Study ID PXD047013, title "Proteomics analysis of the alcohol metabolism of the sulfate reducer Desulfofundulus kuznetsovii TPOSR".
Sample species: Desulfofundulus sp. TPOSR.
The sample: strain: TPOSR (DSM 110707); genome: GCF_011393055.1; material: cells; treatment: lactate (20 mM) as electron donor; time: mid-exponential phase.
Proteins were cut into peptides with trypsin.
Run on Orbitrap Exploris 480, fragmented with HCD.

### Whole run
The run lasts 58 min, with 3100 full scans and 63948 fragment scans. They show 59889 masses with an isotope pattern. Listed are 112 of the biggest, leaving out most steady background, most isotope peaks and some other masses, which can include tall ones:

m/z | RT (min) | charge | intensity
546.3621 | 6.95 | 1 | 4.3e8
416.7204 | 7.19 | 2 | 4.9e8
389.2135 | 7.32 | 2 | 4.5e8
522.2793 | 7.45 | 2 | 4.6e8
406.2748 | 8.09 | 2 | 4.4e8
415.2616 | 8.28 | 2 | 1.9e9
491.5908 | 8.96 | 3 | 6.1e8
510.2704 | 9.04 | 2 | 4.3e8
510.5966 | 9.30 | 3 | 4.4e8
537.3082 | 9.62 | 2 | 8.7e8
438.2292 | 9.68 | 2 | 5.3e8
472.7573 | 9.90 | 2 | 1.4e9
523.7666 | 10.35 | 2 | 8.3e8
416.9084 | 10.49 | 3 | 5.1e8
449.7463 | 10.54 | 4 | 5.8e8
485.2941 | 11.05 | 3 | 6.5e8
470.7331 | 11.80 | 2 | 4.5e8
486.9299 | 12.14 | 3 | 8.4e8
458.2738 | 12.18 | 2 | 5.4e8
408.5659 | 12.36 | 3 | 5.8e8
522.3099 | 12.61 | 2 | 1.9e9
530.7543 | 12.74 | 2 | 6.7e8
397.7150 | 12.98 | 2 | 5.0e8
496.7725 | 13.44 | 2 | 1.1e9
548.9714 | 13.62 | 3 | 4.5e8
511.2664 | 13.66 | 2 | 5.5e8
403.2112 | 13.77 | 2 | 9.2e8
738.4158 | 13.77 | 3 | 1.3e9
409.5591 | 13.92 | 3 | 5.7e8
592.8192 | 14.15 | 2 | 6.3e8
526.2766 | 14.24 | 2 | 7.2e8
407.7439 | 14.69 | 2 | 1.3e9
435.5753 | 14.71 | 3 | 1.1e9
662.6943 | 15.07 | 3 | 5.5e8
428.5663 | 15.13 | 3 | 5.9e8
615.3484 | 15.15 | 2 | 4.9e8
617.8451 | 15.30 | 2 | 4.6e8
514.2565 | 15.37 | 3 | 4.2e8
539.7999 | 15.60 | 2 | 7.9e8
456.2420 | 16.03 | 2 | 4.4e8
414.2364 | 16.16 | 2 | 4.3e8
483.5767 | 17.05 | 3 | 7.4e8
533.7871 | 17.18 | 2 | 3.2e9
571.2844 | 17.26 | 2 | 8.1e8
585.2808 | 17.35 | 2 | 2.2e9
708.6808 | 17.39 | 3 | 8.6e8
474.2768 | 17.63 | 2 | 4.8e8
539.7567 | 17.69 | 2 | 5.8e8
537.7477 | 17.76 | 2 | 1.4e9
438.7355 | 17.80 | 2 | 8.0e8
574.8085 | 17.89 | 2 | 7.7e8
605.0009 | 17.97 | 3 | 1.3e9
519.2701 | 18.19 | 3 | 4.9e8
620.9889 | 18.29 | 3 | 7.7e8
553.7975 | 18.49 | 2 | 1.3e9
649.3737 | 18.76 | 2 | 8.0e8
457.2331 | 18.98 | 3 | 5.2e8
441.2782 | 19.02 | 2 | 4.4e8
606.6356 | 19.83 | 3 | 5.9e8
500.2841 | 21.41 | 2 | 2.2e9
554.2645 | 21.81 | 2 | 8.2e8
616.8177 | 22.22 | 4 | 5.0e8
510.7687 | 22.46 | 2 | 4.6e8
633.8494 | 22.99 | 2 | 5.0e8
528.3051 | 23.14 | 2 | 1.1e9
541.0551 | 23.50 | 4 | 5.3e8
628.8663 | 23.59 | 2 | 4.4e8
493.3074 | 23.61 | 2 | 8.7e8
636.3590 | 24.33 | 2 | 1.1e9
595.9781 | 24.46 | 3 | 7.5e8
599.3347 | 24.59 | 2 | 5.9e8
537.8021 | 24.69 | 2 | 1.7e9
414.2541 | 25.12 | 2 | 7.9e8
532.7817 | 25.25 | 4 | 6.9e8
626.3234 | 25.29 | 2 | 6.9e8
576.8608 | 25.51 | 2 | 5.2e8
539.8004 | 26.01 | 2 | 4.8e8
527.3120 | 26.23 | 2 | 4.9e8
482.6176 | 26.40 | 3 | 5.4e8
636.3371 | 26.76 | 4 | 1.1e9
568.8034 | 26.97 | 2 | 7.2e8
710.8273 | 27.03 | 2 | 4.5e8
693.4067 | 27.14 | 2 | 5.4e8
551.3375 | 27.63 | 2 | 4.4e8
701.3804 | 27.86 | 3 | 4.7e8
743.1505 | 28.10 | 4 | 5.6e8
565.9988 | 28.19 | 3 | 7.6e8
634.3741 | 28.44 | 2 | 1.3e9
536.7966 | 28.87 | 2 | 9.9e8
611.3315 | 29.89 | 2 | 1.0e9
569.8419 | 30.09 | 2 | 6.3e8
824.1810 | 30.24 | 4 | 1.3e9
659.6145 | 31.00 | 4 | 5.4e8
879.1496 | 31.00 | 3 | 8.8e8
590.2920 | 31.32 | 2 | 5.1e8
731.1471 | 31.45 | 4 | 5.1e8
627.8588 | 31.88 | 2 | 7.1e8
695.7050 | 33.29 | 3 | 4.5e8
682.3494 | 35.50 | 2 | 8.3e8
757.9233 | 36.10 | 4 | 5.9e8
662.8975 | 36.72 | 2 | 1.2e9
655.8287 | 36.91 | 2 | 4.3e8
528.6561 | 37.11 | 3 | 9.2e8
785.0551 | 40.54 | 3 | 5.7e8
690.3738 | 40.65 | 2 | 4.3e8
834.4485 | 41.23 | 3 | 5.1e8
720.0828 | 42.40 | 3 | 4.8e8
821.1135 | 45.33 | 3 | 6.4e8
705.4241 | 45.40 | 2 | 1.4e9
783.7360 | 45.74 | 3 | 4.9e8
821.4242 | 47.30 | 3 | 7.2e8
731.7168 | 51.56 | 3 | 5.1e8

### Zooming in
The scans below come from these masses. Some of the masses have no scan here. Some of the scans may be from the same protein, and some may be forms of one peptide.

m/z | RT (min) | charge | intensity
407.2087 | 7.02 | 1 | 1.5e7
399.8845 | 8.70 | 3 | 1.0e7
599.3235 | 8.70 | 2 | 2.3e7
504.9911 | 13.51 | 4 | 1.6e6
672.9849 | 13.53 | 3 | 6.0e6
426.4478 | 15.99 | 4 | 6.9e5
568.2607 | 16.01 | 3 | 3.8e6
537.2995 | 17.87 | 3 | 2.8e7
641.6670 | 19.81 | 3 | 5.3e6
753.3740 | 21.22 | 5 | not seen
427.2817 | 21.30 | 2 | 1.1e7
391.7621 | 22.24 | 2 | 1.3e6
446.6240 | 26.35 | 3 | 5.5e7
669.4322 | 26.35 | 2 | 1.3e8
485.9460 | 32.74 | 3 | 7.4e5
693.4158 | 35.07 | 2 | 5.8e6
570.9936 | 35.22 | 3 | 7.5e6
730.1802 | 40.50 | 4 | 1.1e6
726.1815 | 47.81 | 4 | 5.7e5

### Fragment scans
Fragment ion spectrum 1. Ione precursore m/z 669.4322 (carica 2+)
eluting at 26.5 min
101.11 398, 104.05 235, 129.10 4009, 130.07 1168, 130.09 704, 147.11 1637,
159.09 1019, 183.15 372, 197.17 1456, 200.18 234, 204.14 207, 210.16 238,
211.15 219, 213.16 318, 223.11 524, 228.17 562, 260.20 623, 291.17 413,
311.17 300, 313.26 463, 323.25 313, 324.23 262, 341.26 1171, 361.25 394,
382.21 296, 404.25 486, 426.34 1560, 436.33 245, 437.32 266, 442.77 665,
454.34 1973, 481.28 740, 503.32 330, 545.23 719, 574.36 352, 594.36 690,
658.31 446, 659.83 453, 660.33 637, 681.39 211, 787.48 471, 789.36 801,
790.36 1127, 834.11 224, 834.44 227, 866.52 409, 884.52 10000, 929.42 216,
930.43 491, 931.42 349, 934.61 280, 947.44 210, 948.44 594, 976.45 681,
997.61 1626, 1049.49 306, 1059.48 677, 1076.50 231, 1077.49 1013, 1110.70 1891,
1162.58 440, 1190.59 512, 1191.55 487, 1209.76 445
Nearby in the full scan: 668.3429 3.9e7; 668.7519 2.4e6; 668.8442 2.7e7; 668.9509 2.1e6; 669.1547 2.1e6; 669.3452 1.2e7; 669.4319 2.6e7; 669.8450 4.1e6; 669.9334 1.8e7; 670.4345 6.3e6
ID: KVIIPGGVAVLSGK
Certainty: confident
From: CO-methylating acetyl-CoA synthase corrinoid iron-sulfur protein large subunit (SAMN02745219_00979, A0A1M6DNA6, Desulfofundulus thermosubterraneus)
Peak identities: y10 = 884.52; y1-H2O = 129.10; b4 = 454.34; y12 = 1110.70; y1 = 147.11; y11 = 997.61; a4 = 426.34; b3 = 341.26; int PGGVAV = 481.28; y1-NH3 = 130.09; y10^2 = 442.77; b2 = 228.17; y4 = 404.25; a3 = 313.26; y13 = 1209.76; y3 = 291.17; a1 = 101.11; y6 = 574.36; y5 = 503.32; int VI = 213.16; b3-H2O = 323.25; int PGGV = 311.17; int PGGVA = 382.21; b10 = 934.61; b4-NH3 = 437.32; b3-NH3 = 324.23; b4-H2O = 436.33; b2-H2O = 210.16; a2 = 200.18; b2-NH3 = 211.15; y2 = 204.14

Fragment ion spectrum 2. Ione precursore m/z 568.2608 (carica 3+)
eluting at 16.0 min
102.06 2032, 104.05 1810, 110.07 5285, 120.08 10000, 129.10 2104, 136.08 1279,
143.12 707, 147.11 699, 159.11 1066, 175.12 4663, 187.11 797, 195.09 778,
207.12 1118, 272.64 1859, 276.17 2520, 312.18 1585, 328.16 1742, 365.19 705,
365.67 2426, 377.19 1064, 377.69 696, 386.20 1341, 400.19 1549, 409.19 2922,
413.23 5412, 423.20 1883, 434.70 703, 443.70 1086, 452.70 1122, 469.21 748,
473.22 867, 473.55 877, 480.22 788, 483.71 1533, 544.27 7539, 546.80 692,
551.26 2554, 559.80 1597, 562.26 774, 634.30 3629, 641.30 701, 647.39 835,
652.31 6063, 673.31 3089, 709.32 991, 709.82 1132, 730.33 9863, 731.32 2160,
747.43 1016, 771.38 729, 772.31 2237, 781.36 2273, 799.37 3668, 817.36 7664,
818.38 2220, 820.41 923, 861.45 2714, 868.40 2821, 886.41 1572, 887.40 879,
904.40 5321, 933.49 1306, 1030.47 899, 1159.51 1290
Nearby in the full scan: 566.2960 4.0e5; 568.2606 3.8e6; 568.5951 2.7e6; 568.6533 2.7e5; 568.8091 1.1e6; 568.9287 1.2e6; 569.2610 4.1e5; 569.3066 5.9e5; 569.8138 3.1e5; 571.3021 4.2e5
ID: DGIHGATFSSGEMTHR
Certainty: confident
From: Phosphoribosylformylglycinamidine synthase subunit PurL (purL, A0A1M6J4M5, Desulfofundulus thermosubterraneus)
Peak identities: Imm-F = 120.08; y6 = 730.33; y7 = 817.36; y4 = 544.27; b7 = 652.31; y3 = 413.23; y8 = 904.40; Imm-H = 110.07; y1 = 175.12; b8 = 799.37; b7-H2O = 634.30; y5 = 673.31; y7^2 = 409.19; b9-H2O = 868.40; b6 = 551.26; y6^2 = 365.67; b8-H2O = 781.36; Imm-E = 102.06; b4 = 423.20; y4^2 = 272.64; Imm-M = 104.05; y5-H2O^2 = 328.16; y2 = 312.18; b9 = 886.41; b8^2 = 400.19; b12 = 1159.51; y13^2+i = 709.82; y8^2 = 452.70; y3^2 = 207.12; b9^2 = 443.70; y13^2 = 709.32; b11 = 1030.47; y13^3+i = 473.55; y13^3 = 473.22; b5 = 480.22; int HG = 195.09; prec-H2O^3 = 562.26; a8 = 771.38; b9-H2O^2 = 434.70

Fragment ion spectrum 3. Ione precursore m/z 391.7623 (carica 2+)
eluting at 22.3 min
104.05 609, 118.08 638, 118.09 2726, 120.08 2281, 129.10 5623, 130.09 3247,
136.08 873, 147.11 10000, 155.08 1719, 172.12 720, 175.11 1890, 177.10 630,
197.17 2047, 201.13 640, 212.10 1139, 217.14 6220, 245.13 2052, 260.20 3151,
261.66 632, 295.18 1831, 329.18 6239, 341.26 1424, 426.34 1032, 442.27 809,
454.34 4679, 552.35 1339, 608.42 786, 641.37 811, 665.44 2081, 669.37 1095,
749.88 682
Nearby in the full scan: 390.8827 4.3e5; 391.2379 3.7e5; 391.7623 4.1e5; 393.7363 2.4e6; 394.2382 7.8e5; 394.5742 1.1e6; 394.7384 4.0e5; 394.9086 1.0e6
Relative to scan 1, the neutral mass is about 555.34 Da lighter. Recurring here: that scan's b3 and b4. Shifted by that mass: scan 1's y10 to 329.18 (y4 here), y11 to 442.27 (y5 here).
ID: KVIIPGGV
Certainty: probable
From: CO-methylating acetyl-CoA synthase corrinoid iron-sulfur protein large subunit (SAMN02745219_00979, A0A1M6DNA6, Desulfofundulus thermosubterraneus)
Peak identities: y4 = 329.18; b4 = 454.34; y1 = 118.09; b7 = 665.44; y2 = 175.11; b3 = 341.26; int PGG = 212.10; a4 = 426.34; y5 = 442.27; b6 = 608.42

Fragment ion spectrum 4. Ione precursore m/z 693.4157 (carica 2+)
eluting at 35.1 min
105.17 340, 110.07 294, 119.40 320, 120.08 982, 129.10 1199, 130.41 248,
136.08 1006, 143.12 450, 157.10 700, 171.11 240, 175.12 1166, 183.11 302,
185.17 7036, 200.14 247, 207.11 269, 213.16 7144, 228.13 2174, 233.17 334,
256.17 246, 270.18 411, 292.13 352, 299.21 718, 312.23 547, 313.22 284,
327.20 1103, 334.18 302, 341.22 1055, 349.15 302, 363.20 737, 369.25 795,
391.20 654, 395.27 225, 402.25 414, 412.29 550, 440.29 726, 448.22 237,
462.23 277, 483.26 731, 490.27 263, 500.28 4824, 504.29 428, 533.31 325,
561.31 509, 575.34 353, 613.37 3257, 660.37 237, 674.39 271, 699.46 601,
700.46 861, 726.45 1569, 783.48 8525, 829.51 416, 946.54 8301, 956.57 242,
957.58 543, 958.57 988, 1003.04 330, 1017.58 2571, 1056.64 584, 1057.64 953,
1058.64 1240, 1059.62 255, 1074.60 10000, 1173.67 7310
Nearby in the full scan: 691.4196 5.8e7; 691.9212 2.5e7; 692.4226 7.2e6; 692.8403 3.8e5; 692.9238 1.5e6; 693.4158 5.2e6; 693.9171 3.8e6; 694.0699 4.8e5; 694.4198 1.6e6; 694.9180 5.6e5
ID: VIVGAYGLLPVER
Certainty: possible
Alternatives: VIVGAYGILPVER [possible]
From: Phosphoribosylformylglycinamidine synthase subunit PurL (purL, A0A1M6J4M5, Desulfofundulus thermosubterraneus)
Peak identities under the best match: y10 = 1074.60; y7 = 783.48; y8 = 946.54; y11 = 1173.67; b2 = 213.16; a2 = 185.17; y4 = 500.28; y5 = 613.37; y9 = 1017.58; int VGA = 228.13; y6 = 726.45; int VG-CO = 129.10; y1 = 175.12; int IVGA = 341.22; Imm-Y = 136.08; b4 = 369.25; y4-NH3 = 483.26; b5 = 440.29; int VG = 157.10; int VGAY = 391.20; a5 = 412.29; b3 = 312.23; int GL-CO = 143.12; int IVG = 270.18; int GAY = 292.13; int YGL = 334.18; int GAYG = 349.15; int GL = 171.11; b7 = 660.37

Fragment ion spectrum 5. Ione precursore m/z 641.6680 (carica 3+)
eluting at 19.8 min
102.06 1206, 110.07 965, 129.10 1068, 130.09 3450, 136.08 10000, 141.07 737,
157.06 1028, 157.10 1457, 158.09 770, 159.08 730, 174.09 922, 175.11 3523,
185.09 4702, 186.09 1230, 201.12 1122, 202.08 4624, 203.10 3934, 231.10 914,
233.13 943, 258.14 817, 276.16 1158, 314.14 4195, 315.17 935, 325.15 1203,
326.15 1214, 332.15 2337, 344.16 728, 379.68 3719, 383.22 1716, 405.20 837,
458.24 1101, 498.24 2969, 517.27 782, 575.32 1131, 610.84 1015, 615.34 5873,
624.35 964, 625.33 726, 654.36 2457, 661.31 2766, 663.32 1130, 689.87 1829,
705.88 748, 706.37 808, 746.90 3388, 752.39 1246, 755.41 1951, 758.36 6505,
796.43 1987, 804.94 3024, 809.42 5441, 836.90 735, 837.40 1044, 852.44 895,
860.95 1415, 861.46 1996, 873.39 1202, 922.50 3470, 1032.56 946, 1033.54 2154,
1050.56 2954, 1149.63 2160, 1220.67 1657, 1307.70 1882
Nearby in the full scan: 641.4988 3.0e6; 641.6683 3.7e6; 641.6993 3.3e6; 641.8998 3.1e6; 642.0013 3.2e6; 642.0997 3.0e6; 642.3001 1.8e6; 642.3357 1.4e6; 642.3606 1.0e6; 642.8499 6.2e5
ID: TTEVNASAVQIGHPIEEK
Certainty: confident
From: Phosphoribosylformylglycinamidine synthase subunit PurL (purL, A0A1M6J4M5, Desulfofundulus thermosubterraneus)
Peak identities: y5 = 615.34; y7 = 809.42; b2-H2O = 185.09; b3-H2O = 314.14; b2 = 203.10; a2 = 175.11; y8 = 922.50; y1-NH3 = 130.09; y14^2 = 746.90; y9 = 1050.56; y12^2 = 654.36; b3 = 332.15; y10 = 1149.63; y9-NH3 = 1033.54; y16^2+i = 861.46; y15^2 = 796.43; y12 = 1307.70; y13^2 = 689.87; y11 = 1220.67; y16^2 = 860.95; y6 = 752.39; int NA = 186.09; Imm-E = 102.06; y2 = 276.16; y10^2 = 575.32; y1-H2O = 129.10; y11^2 = 610.84; Imm-H = 110.07; y9-H2O = 1032.56; int TE = 231.10; y16-NH3^2 = 852.44; y3 = 405.20; y2-H2O = 258.14; y9-NH3^2 = 517.27; int NA-CO = 158.09; int AS-H2O = 141.07; int AS = 159.08; int NASA = 344.16
Probable co-eluting peptide: SNLGLTHHM(+15.99)FGRDHAGVGTYYDPYDAHR [z=5] - b2 = 202.08; y3 = 383.22; y4 = 498.24; y5 = 661.31; y6 = 758.36; y7 = 873.39

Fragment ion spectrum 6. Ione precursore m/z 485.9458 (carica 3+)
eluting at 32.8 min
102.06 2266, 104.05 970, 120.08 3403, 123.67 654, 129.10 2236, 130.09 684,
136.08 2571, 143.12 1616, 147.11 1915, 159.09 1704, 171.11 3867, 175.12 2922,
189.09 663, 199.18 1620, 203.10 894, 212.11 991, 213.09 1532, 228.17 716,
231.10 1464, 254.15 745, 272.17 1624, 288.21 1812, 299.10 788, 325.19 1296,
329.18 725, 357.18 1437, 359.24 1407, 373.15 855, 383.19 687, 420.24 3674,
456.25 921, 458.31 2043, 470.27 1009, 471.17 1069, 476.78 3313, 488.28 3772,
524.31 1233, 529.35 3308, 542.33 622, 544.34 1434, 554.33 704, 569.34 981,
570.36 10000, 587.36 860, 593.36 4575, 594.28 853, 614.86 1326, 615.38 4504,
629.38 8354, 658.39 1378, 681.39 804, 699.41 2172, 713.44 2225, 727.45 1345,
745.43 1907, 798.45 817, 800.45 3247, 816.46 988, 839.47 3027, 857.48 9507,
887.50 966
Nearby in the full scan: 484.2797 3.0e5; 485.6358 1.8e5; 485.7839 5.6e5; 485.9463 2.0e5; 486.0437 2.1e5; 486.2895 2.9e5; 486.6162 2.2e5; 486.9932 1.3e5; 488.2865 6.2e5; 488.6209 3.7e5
ID: VADAVLAASEAGLIR
Certainty: confident
From: Phosphoribosylformylglycinamidine synthase subunit PurL (purL, A0A1M6J4M5, Desulfofundulus thermosubterraneus)
Peak identities: b2 = 171.11; y5 = 529.35; y1 = 175.12; Imm-E = 102.06; y4 = 458.31; y7 = 745.43; y2 = 288.21; a2 = 143.12; b4 = 357.18; y6 = 658.39; y8 = 816.46; b6 = 569.34; y9 = 887.50; b5 = 456.25; y8-H2O = 798.45

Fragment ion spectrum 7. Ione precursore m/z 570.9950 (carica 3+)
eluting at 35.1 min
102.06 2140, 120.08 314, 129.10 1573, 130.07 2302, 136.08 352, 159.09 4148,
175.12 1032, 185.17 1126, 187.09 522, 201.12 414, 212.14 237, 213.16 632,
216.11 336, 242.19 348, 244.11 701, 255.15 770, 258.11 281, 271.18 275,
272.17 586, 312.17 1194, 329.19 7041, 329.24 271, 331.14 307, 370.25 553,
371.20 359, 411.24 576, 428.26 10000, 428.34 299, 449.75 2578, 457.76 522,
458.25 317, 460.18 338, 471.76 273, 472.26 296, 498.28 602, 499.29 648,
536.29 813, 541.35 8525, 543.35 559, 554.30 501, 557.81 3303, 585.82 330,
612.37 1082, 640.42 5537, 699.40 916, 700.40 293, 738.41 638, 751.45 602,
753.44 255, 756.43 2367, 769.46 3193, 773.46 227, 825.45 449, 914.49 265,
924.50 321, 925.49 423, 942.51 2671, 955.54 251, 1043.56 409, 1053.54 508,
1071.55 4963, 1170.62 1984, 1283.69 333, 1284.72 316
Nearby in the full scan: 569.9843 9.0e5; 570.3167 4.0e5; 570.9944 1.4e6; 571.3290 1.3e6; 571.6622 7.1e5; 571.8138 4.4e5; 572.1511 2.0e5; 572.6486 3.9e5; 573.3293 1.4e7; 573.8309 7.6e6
ID: KLQELSGWEVLVGPR
Certainty: confident
From: CO-methylating acetyl-CoA synthase corrinoid iron-sulfur protein large subunit (SAMN02745219_00979, A0A1M6DNA6, Desulfofundulus thermosubterraneus)
Peak identities: y4 = 428.26; y5 = 541.35; y3 = 329.19; y6 = 640.42; b9 = 1071.55; Imm-W = 159.09; y7 = 769.46; b8 = 942.51; b7 = 756.43; Imm-E = 102.06; b10 = 1170.62; y3-NH3 = 312.17; int VL-CO = 185.17; b5 = 612.37; y1 = 175.12; b6 = 699.40; b9^2 = 536.29; y2-NH3 = 255.15; int GW = 244.11; b4 = 499.29; b7-H2O = 738.41; int VL = 213.16; y9-NH3^2 = 498.28; y7-H2O = 751.45; y2 = 272.17; y4-NH3 = 411.24; b3 = 370.25; b9-H2O = 1053.54; b8-NH3 = 925.49; int LS = 201.12; a9 = 1043.56; int LQE = 371.20; b2 = 242.19; int GW-CO = 216.11; b11 = 1283.69; b10^2 = 585.82; b8-H2O = 924.50; int SGW = 331.14; b8^2+i = 472.26; int QE = 258.11; y5^2 = 271.18; b8^2 = 471.76; y8 = 955.54

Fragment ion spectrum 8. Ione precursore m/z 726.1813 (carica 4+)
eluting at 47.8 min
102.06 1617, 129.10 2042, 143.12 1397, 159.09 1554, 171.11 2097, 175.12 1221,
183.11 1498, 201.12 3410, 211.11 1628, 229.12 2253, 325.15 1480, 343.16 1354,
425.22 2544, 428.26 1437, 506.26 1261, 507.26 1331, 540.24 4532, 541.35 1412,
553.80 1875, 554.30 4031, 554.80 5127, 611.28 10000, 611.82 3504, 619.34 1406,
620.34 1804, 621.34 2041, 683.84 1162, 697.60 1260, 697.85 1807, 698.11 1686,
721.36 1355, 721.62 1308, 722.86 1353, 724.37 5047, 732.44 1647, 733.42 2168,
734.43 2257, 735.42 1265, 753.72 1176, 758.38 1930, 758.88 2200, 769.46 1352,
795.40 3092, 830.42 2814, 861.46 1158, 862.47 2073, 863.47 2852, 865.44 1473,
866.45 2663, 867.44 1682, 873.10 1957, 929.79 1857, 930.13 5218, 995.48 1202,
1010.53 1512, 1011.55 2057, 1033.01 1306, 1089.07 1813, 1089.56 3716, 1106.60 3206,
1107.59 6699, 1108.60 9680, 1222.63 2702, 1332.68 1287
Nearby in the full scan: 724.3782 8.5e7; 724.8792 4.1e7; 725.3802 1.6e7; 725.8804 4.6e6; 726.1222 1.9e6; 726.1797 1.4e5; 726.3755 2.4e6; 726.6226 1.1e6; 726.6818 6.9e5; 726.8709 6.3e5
Compared with scan 7, the neutral mass is about 1190.73 Da heavier. Recurring here: scan 7's y1, y4, y5 and y7.
ID: KVIIPGGVAVLSGKLQELSGWEVLVGPR
Certainty: possible
From: CO-methylating acetyl-CoA synthase corrinoid iron-sulfur protein large subunit (SAMN02745219_00979, A0A1M6DNA6, Desulfofundulus thermosubterraneus), if the peptide is right
Peak identities: Imm-E = 102.06; Imm-W = 159.09; y4 = 428.26; y5 = 541.35; y7 = 769.46; y1 = 175.12

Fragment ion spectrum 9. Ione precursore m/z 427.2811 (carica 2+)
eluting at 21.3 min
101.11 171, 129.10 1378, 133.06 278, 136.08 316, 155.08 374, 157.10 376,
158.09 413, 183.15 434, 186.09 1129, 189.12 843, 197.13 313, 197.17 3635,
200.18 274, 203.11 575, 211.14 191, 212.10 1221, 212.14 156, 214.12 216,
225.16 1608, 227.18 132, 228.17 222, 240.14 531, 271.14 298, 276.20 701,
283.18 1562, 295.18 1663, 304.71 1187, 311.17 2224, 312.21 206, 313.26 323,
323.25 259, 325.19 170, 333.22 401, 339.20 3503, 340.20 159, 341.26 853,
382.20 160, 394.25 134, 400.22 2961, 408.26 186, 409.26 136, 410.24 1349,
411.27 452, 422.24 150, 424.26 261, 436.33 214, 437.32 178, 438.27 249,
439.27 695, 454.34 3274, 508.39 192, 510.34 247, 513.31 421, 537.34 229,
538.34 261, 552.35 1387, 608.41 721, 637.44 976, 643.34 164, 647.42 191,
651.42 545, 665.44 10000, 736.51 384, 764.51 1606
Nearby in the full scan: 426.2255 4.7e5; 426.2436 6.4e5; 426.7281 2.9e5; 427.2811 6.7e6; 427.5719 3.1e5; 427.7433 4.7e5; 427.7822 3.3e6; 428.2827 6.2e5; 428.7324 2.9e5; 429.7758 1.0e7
Relative to scan 3, the neutral mass is about 71.04 Da heavier. Recurring here: scan 3's b3, b4, b6 and b7. Shifted by that mass: that scan's y1 to 189.12 (y2 here), y4 to 400.22 (y5 here), y5 to 513.31 (y6 here).
ID: KVIIPGGVA
Certainty: confident
From: CO-methylating acetyl-CoA synthase corrinoid iron-sulfur protein large subunit (SAMN02745219_00979, A0A1M6DNA6, Desulfofundulus thermosubterraneus)
Peak identities: b7 = 665.44; b4 = 454.34; y5 = 400.22; int PGGV = 311.17; b8 = 764.51; int GV-CO = 129.10; int PGG = 212.10; b6^2 = 304.71; a7 = 637.44; b3 = 341.26; y2 = 189.12; b6 = 608.41; b5^2 = 276.20; y6 = 513.31; b7^2 = 333.22; a8 = 736.51; int GV = 157.10; int PG = 155.08; a3 = 313.26; a2 = 200.18; b3-H2O = 323.25; b2 = 228.17; int GGV = 214.12; b4-H2O = 436.33; b2-NH3 = 211.14; b7-H2O = 647.42; a1 = 101.11; int IPGG = 325.19; int II = 227.18

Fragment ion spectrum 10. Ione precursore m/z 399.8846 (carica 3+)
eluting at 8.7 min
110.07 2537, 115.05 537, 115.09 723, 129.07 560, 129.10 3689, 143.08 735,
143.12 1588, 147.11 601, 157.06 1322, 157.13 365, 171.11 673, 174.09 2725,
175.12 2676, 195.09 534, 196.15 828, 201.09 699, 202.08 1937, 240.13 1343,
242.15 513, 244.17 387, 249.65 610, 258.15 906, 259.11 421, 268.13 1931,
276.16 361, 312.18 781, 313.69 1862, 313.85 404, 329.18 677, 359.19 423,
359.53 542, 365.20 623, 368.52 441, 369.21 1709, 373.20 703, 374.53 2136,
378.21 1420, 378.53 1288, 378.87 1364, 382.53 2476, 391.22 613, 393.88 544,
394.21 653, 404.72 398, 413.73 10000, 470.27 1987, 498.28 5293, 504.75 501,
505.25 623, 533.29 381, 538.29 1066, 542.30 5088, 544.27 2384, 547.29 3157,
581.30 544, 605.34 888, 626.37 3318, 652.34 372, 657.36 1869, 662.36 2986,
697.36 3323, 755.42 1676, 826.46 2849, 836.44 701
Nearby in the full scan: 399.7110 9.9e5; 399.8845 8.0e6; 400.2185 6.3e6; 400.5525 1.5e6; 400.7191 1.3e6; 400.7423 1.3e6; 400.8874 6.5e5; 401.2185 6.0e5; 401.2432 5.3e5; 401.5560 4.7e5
ID: NSGIAEKVSHR
Certainty: confident
From: CO-methylating acetyl-CoA synthase corrinoid iron-sulfur protein large subunit (SAMN02745219_00979, A0A1M6DNA6, Desulfofundulus thermosubterraneus)
Peak identities: y7^2 = 413.73; y4 = 498.28; y10^2 = 542.30; y5 = 626.37; y7 = 826.46; a2 = 174.09; y1 = 175.12; Imm-H = 110.07; y8^2 = 470.27; b2 = 202.08; y5^2 = 313.69; y6-H2O^2 = 369.21; y6 = 755.42; int GI-CO = 143.12; y6^2 = 378.21; int EK-H2O = 240.13; int EK = 258.15; y2 = 312.18; int AE = 201.09; int AEK = 329.18; int GI = 171.11; prec-NH3^3 = 394.21; b8-H2O^2 = 391.22; y4^2 = 249.65; prec-H2O^3 = 393.88; int GIA = 242.15; b3 = 259.11; y8^3 = 313.85; y7-H2O^2 = 404.72; y10-H2O^2 = 533.29

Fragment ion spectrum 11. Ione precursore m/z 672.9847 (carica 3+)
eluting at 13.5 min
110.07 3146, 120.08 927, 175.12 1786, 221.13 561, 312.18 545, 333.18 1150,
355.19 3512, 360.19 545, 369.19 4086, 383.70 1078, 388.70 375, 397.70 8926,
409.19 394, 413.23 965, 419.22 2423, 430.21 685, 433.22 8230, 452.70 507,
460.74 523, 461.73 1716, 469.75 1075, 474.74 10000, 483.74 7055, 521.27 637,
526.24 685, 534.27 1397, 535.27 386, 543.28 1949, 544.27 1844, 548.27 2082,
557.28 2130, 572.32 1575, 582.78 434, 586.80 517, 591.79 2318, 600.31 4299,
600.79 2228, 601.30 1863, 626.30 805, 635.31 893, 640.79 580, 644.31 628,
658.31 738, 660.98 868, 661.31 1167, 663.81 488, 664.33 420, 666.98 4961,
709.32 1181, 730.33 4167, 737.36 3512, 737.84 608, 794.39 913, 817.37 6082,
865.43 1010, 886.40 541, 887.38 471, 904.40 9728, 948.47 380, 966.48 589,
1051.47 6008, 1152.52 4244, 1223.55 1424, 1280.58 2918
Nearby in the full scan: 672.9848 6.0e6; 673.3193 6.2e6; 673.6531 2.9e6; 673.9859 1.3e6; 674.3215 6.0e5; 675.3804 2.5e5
Against scan 2, this peptide measures about 314.17 Da heavier. The peaks in common include that scan's y3, y4, y6, y7, y7^2, y8, y8^2 and y13^2. Shifted by that mass, divided by the ion's charge: that scan's b5 to 794.39 (b8 here), b6 to 865.43 (b9 here), b7 to 966.48 (b10 here), b8^2 to 557.28 (b11^2 here), b9^2 to 600.79 (b12^2 here).
ID: TGRDGIHGATFSSGEMTHR
Certainty: confident
From: Phosphoribosylformylglycinamidine synthase subunit PurL (purL, A0A1M6J4M5, Desulfofundulus thermosubterraneus)
Peak identities: b10-H2O^2 = 474.74; y8 = 904.40; b8^2 = 397.70; b9^2 = 433.22; b10^2 = 483.74; y7 = 817.37; y9 = 1051.47; prec-H2O^3 = 666.98; b6 = 600.31; y10 = 1152.52; y6 = 730.33; b7^2 = 369.19; Imm-H = 110.07; y12 = 1280.58; b12-H2O^2 = 591.79; b12^2 = 600.79; b11^2 = 557.28; b11-H2O^2 = 548.27; y4 = 544.27; y1 = 175.12; a6 = 572.32; y11 = 1223.55; y13^2 = 709.32; b9 = 865.43; y3 = 413.23; Imm-F = 120.08; b8 = 794.39; b13-H2O^2 = 635.31; y9^2 = 526.24; b4 = 430.21; b13^2 = 644.31; b10 = 966.48; y12^2 = 640.79; y2 = 312.18; b7-H2O^2 = 360.19; y8-H2O = 886.40; y8^2 = 452.70; b14-H2O^2 = 663.81; y7^2 = 409.19; b10-H2O = 948.47; b8-H2O^2 = 388.70

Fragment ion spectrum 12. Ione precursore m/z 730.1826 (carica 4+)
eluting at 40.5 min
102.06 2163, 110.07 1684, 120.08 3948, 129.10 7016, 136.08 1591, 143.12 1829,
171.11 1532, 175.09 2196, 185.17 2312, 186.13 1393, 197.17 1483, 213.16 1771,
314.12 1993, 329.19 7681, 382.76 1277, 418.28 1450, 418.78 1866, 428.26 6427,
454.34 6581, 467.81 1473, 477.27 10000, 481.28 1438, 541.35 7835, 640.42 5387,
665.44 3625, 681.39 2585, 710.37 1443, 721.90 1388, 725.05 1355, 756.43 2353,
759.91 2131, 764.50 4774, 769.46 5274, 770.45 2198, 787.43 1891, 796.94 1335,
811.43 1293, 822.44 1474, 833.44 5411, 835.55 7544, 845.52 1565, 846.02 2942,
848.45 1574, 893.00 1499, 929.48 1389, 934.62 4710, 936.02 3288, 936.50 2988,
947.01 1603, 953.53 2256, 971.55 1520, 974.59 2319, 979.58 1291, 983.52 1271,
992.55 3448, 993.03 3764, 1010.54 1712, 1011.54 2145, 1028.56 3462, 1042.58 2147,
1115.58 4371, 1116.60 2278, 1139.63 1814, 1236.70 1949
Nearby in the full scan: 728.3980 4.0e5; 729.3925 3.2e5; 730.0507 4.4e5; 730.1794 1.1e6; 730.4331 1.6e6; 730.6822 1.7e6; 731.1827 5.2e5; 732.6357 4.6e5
Compared with scan 7, the neutral mass is about 1206.74 Da heavier. The peaks in common include scan 7's y3, y4, y5, y6 and y7.
ID: KVIIPGGVAVLSGKLQELSGW(+15.99)EVLVGPR
Certainty: probable
From: CO-methylating acetyl-CoA synthase corrinoid iron-sulfur protein large subunit (SAMN02745219_00979, A0A1M6DNA6, Desulfofundulus thermosubterraneus)
Peak identities: y8-H2O^2 = 477.27; y5 = 541.35; y3 = 329.19; b9 = 835.55; b4 = 454.34; y4 = 428.26; y6 = 640.42; y7 = 769.46; b8 = 764.50; b10 = 934.62; y10 = 1115.58; b7 = 665.44; y9 = 1028.56; y18^2 = 992.55; y17^2 = 936.02; b17^2+i = 846.02; int VI-CO = 185.17; y8-H2O = 953.53; Imm-E = 102.06; y9-NH3 = 1011.54; int VA-CO = 143.12; int VI = 213.16; y9-H2O = 1010.54; b17^2 = 845.52; int VA = 171.11; y8 = 971.55; b10^2 = 467.81; b9^2 = 418.28; int PGGVAV = 481.28; int GK = 186.13; b8^2 = 382.76

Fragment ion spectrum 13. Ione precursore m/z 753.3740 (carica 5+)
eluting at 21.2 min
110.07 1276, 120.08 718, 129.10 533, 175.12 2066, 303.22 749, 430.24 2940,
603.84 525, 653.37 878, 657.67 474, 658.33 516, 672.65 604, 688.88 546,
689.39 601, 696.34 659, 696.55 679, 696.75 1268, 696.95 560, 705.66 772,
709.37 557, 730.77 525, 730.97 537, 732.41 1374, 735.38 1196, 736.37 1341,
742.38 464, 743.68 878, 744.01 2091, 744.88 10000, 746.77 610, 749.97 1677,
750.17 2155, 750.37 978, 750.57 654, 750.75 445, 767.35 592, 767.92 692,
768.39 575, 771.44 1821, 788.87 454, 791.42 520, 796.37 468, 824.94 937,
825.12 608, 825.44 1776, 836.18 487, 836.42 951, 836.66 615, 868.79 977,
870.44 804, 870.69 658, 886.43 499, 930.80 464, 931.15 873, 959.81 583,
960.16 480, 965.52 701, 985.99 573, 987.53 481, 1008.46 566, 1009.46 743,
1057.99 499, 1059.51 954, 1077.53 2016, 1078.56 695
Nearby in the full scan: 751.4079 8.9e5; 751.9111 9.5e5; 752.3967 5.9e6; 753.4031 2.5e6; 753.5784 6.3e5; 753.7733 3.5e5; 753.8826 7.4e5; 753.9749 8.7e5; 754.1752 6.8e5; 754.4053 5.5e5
ID: DGIHGATFSSGEMTHRTTEVNASAVQIGHPIEEKR
Certainty: probable
From: Phosphoribosylformylglycinamidine synthase subunit PurL (purL, A0A1M6J4M5, Desulfofundulus thermosubterraneus)
Peak identities: prec-NH3^5+i = 750.17; b21^3+i = 744.01; y1 = 175.12; y6 = 771.44; y15^2+i = 825.44; prec-NH3^5 = 749.97; y13^2 = 732.41; Imm-H = 110.07; y32^5+2i = 696.75; prec-NH3^5+2i = 750.37; y23^3 = 868.79; y15^2 = 824.94; y11^2 = 653.37; b21^3 = 743.68; b20^3 = 705.66; y2 = 303.22; Imm-F = 120.08; y8 = 965.52; y14^2 = 767.92; y32^5+i = 696.55; y32^5 = 696.34; prec-NH3^5+3i = 750.57; b19^3 = 672.65; b22^3 = 767.35; y26^3 = 959.81; b19^2 = 1008.46; y32^5+3i = 696.95; y12^2 = 688.88; y10^2 = 603.84; y21^3 = 791.42; b20^2 = 1057.99; b23^3 = 796.37; y25^3 = 930.80

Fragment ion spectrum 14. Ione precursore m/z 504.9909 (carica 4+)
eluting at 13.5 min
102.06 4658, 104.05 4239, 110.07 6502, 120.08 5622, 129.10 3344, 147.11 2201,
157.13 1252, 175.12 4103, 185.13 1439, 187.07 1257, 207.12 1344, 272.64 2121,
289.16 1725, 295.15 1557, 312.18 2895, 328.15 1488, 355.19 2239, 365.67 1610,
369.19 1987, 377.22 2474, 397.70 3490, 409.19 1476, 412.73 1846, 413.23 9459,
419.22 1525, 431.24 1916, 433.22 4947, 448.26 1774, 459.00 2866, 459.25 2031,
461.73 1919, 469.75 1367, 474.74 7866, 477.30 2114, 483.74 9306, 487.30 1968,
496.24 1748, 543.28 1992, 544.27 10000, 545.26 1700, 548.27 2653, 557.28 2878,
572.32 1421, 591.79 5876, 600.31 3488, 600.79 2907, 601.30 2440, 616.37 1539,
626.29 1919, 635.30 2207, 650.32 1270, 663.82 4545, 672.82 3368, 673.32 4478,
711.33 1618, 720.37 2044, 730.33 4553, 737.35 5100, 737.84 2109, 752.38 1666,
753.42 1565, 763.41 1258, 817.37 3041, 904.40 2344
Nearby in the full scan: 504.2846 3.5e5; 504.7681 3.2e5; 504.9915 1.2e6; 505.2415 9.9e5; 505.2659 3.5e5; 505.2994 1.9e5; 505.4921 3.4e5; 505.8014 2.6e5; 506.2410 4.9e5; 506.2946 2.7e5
Same neutral mass as scan 11, at another charge and at about the same time. Shared peaks include that scan's y1, y2, y3, y4, y6, y7, y7^2 and y8.
ID: TGRDGIHGATFSSGEMTHR
Certainty: confident
From: Phosphoribosylformylglycinamidine synthase subunit PurL (purL, A0A1M6J4M5, Desulfofundulus thermosubterraneus)
Peak identities: y4 = 544.27; y3 = 413.23; b10^2 = 483.74; b10-H2O^2 = 474.74; Imm-H = 110.07; b12-H2O^2 = 591.79; Imm-F = 120.08; b15^2 = 737.35; b9^2 = 433.22; Imm-E = 102.06; y6 = 730.33; b14-H2O^2 = 663.82; y5 = 673.32; Imm-M = 104.05; y1 = 175.12; b8^2 = 397.70; b6 = 600.31; b14^2 = 672.82; y7 = 817.37; b12^2 = 600.79; y2 = 312.18; b11^2 = 557.28; b11-H2O^2 = 548.27; y8 = 904.40; b13-H2O^2 = 635.30; y4^2 = 272.64; b7^2 = 369.19; y6^2 = 365.67; y2-NH3 = 295.15; y5-H2O^2 = 328.15; y7^2 = 409.19; a6 = 572.32; y3^2 = 207.12; int GE = 187.07

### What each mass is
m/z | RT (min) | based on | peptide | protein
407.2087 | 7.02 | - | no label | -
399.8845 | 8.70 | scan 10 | NSGIAEKVSHR | CO-methylating acetyl-CoA synthase corrinoid iron-sulfur protein large subunit (A0A1M6DNA6)
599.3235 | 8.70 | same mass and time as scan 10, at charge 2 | NSGIAEKVSHR | CO-methylating acetyl-CoA synthase corrinoid iron-sulfur protein large subunit (A0A1M6DNA6)
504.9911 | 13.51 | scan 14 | TGRDGIHGATFSSGEMTHR | purL
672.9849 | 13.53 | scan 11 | TGRDGIHGATFSSGEMTHR | purL
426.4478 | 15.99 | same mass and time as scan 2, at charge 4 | DGIHGATFSSGEMTHR | purL
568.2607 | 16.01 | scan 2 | DGIHGATFSSGEMTHR | purL
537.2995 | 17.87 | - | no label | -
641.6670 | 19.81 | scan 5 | TTEVNASAVQIGHPIEEK | purL
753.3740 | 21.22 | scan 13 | DGIHGATFSSGEMTHRTTEVNASAVQIGHPIEEKR | purL
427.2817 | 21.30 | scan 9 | KVIIPGGVA | CO-methylating acetyl-CoA synthase corrinoid iron-sulfur protein large subunit (A0A1M6DNA6)
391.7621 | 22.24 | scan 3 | KVIIPGGV | CO-methylating acetyl-CoA synthase corrinoid iron-sulfur protein large subunit (A0A1M6DNA6)
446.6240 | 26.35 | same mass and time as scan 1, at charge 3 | KVIIPGGVAVLSGK | CO-methylating acetyl-CoA synthase corrinoid iron-sulfur protein large subunit (A0A1M6DNA6)
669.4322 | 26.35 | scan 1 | KVIIPGGVAVLSGK | CO-methylating acetyl-CoA synthase corrinoid iron-sulfur protein large subunit (A0A1M6DNA6)
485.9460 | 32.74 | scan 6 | VADAVLAASEAGLIR | purL
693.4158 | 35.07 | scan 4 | VIVGAYGLLPVER (I or L uncertain) | purL
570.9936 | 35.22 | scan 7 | KLQELSGWEVLVGPR | CO-methylating acetyl-CoA synthase corrinoid iron-sulfur protein large subunit (A0A1M6DNA6)
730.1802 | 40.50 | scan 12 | KVIIPGGVAVLSGKLQELSGW(+15.99)EVLVGPR | CO-methylating acetyl-CoA synthase corrinoid iron-sulfur protein large subunit (A0A1M6DNA6)
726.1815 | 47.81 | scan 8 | KVIIPGGVAVLSGKLQELSGWEVLVGPR (uncertain) | CO-methylating acetyl-CoA synthase corrinoid iron-sulfur protein large subunit (A0A1M6DNA6), if the peptide is right

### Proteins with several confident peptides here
- Scans 1, 3, 7, 9, 10 and 12: 6 peptides of CO-methylating acetyl-CoA synthase corrinoid iron-sulfur protein large subunit (SAMN02745219_00979, A0A1M6DNA6, Desulfofundulus thermosubterraneus). These scans cover residues 392-430 of its 445 residues. Scan 8 may belong here too.
- Scans 2, 4, 5, 6, 11, 13 and 14: 6 peptides of Phosphoribosylformylglycinamidine synthase subunit PurL (purL, A0A1M6J4M5, Desulfofundulus thermosubterraneus). These scans cover residues 382-394 and 413-465 of its 957 residues.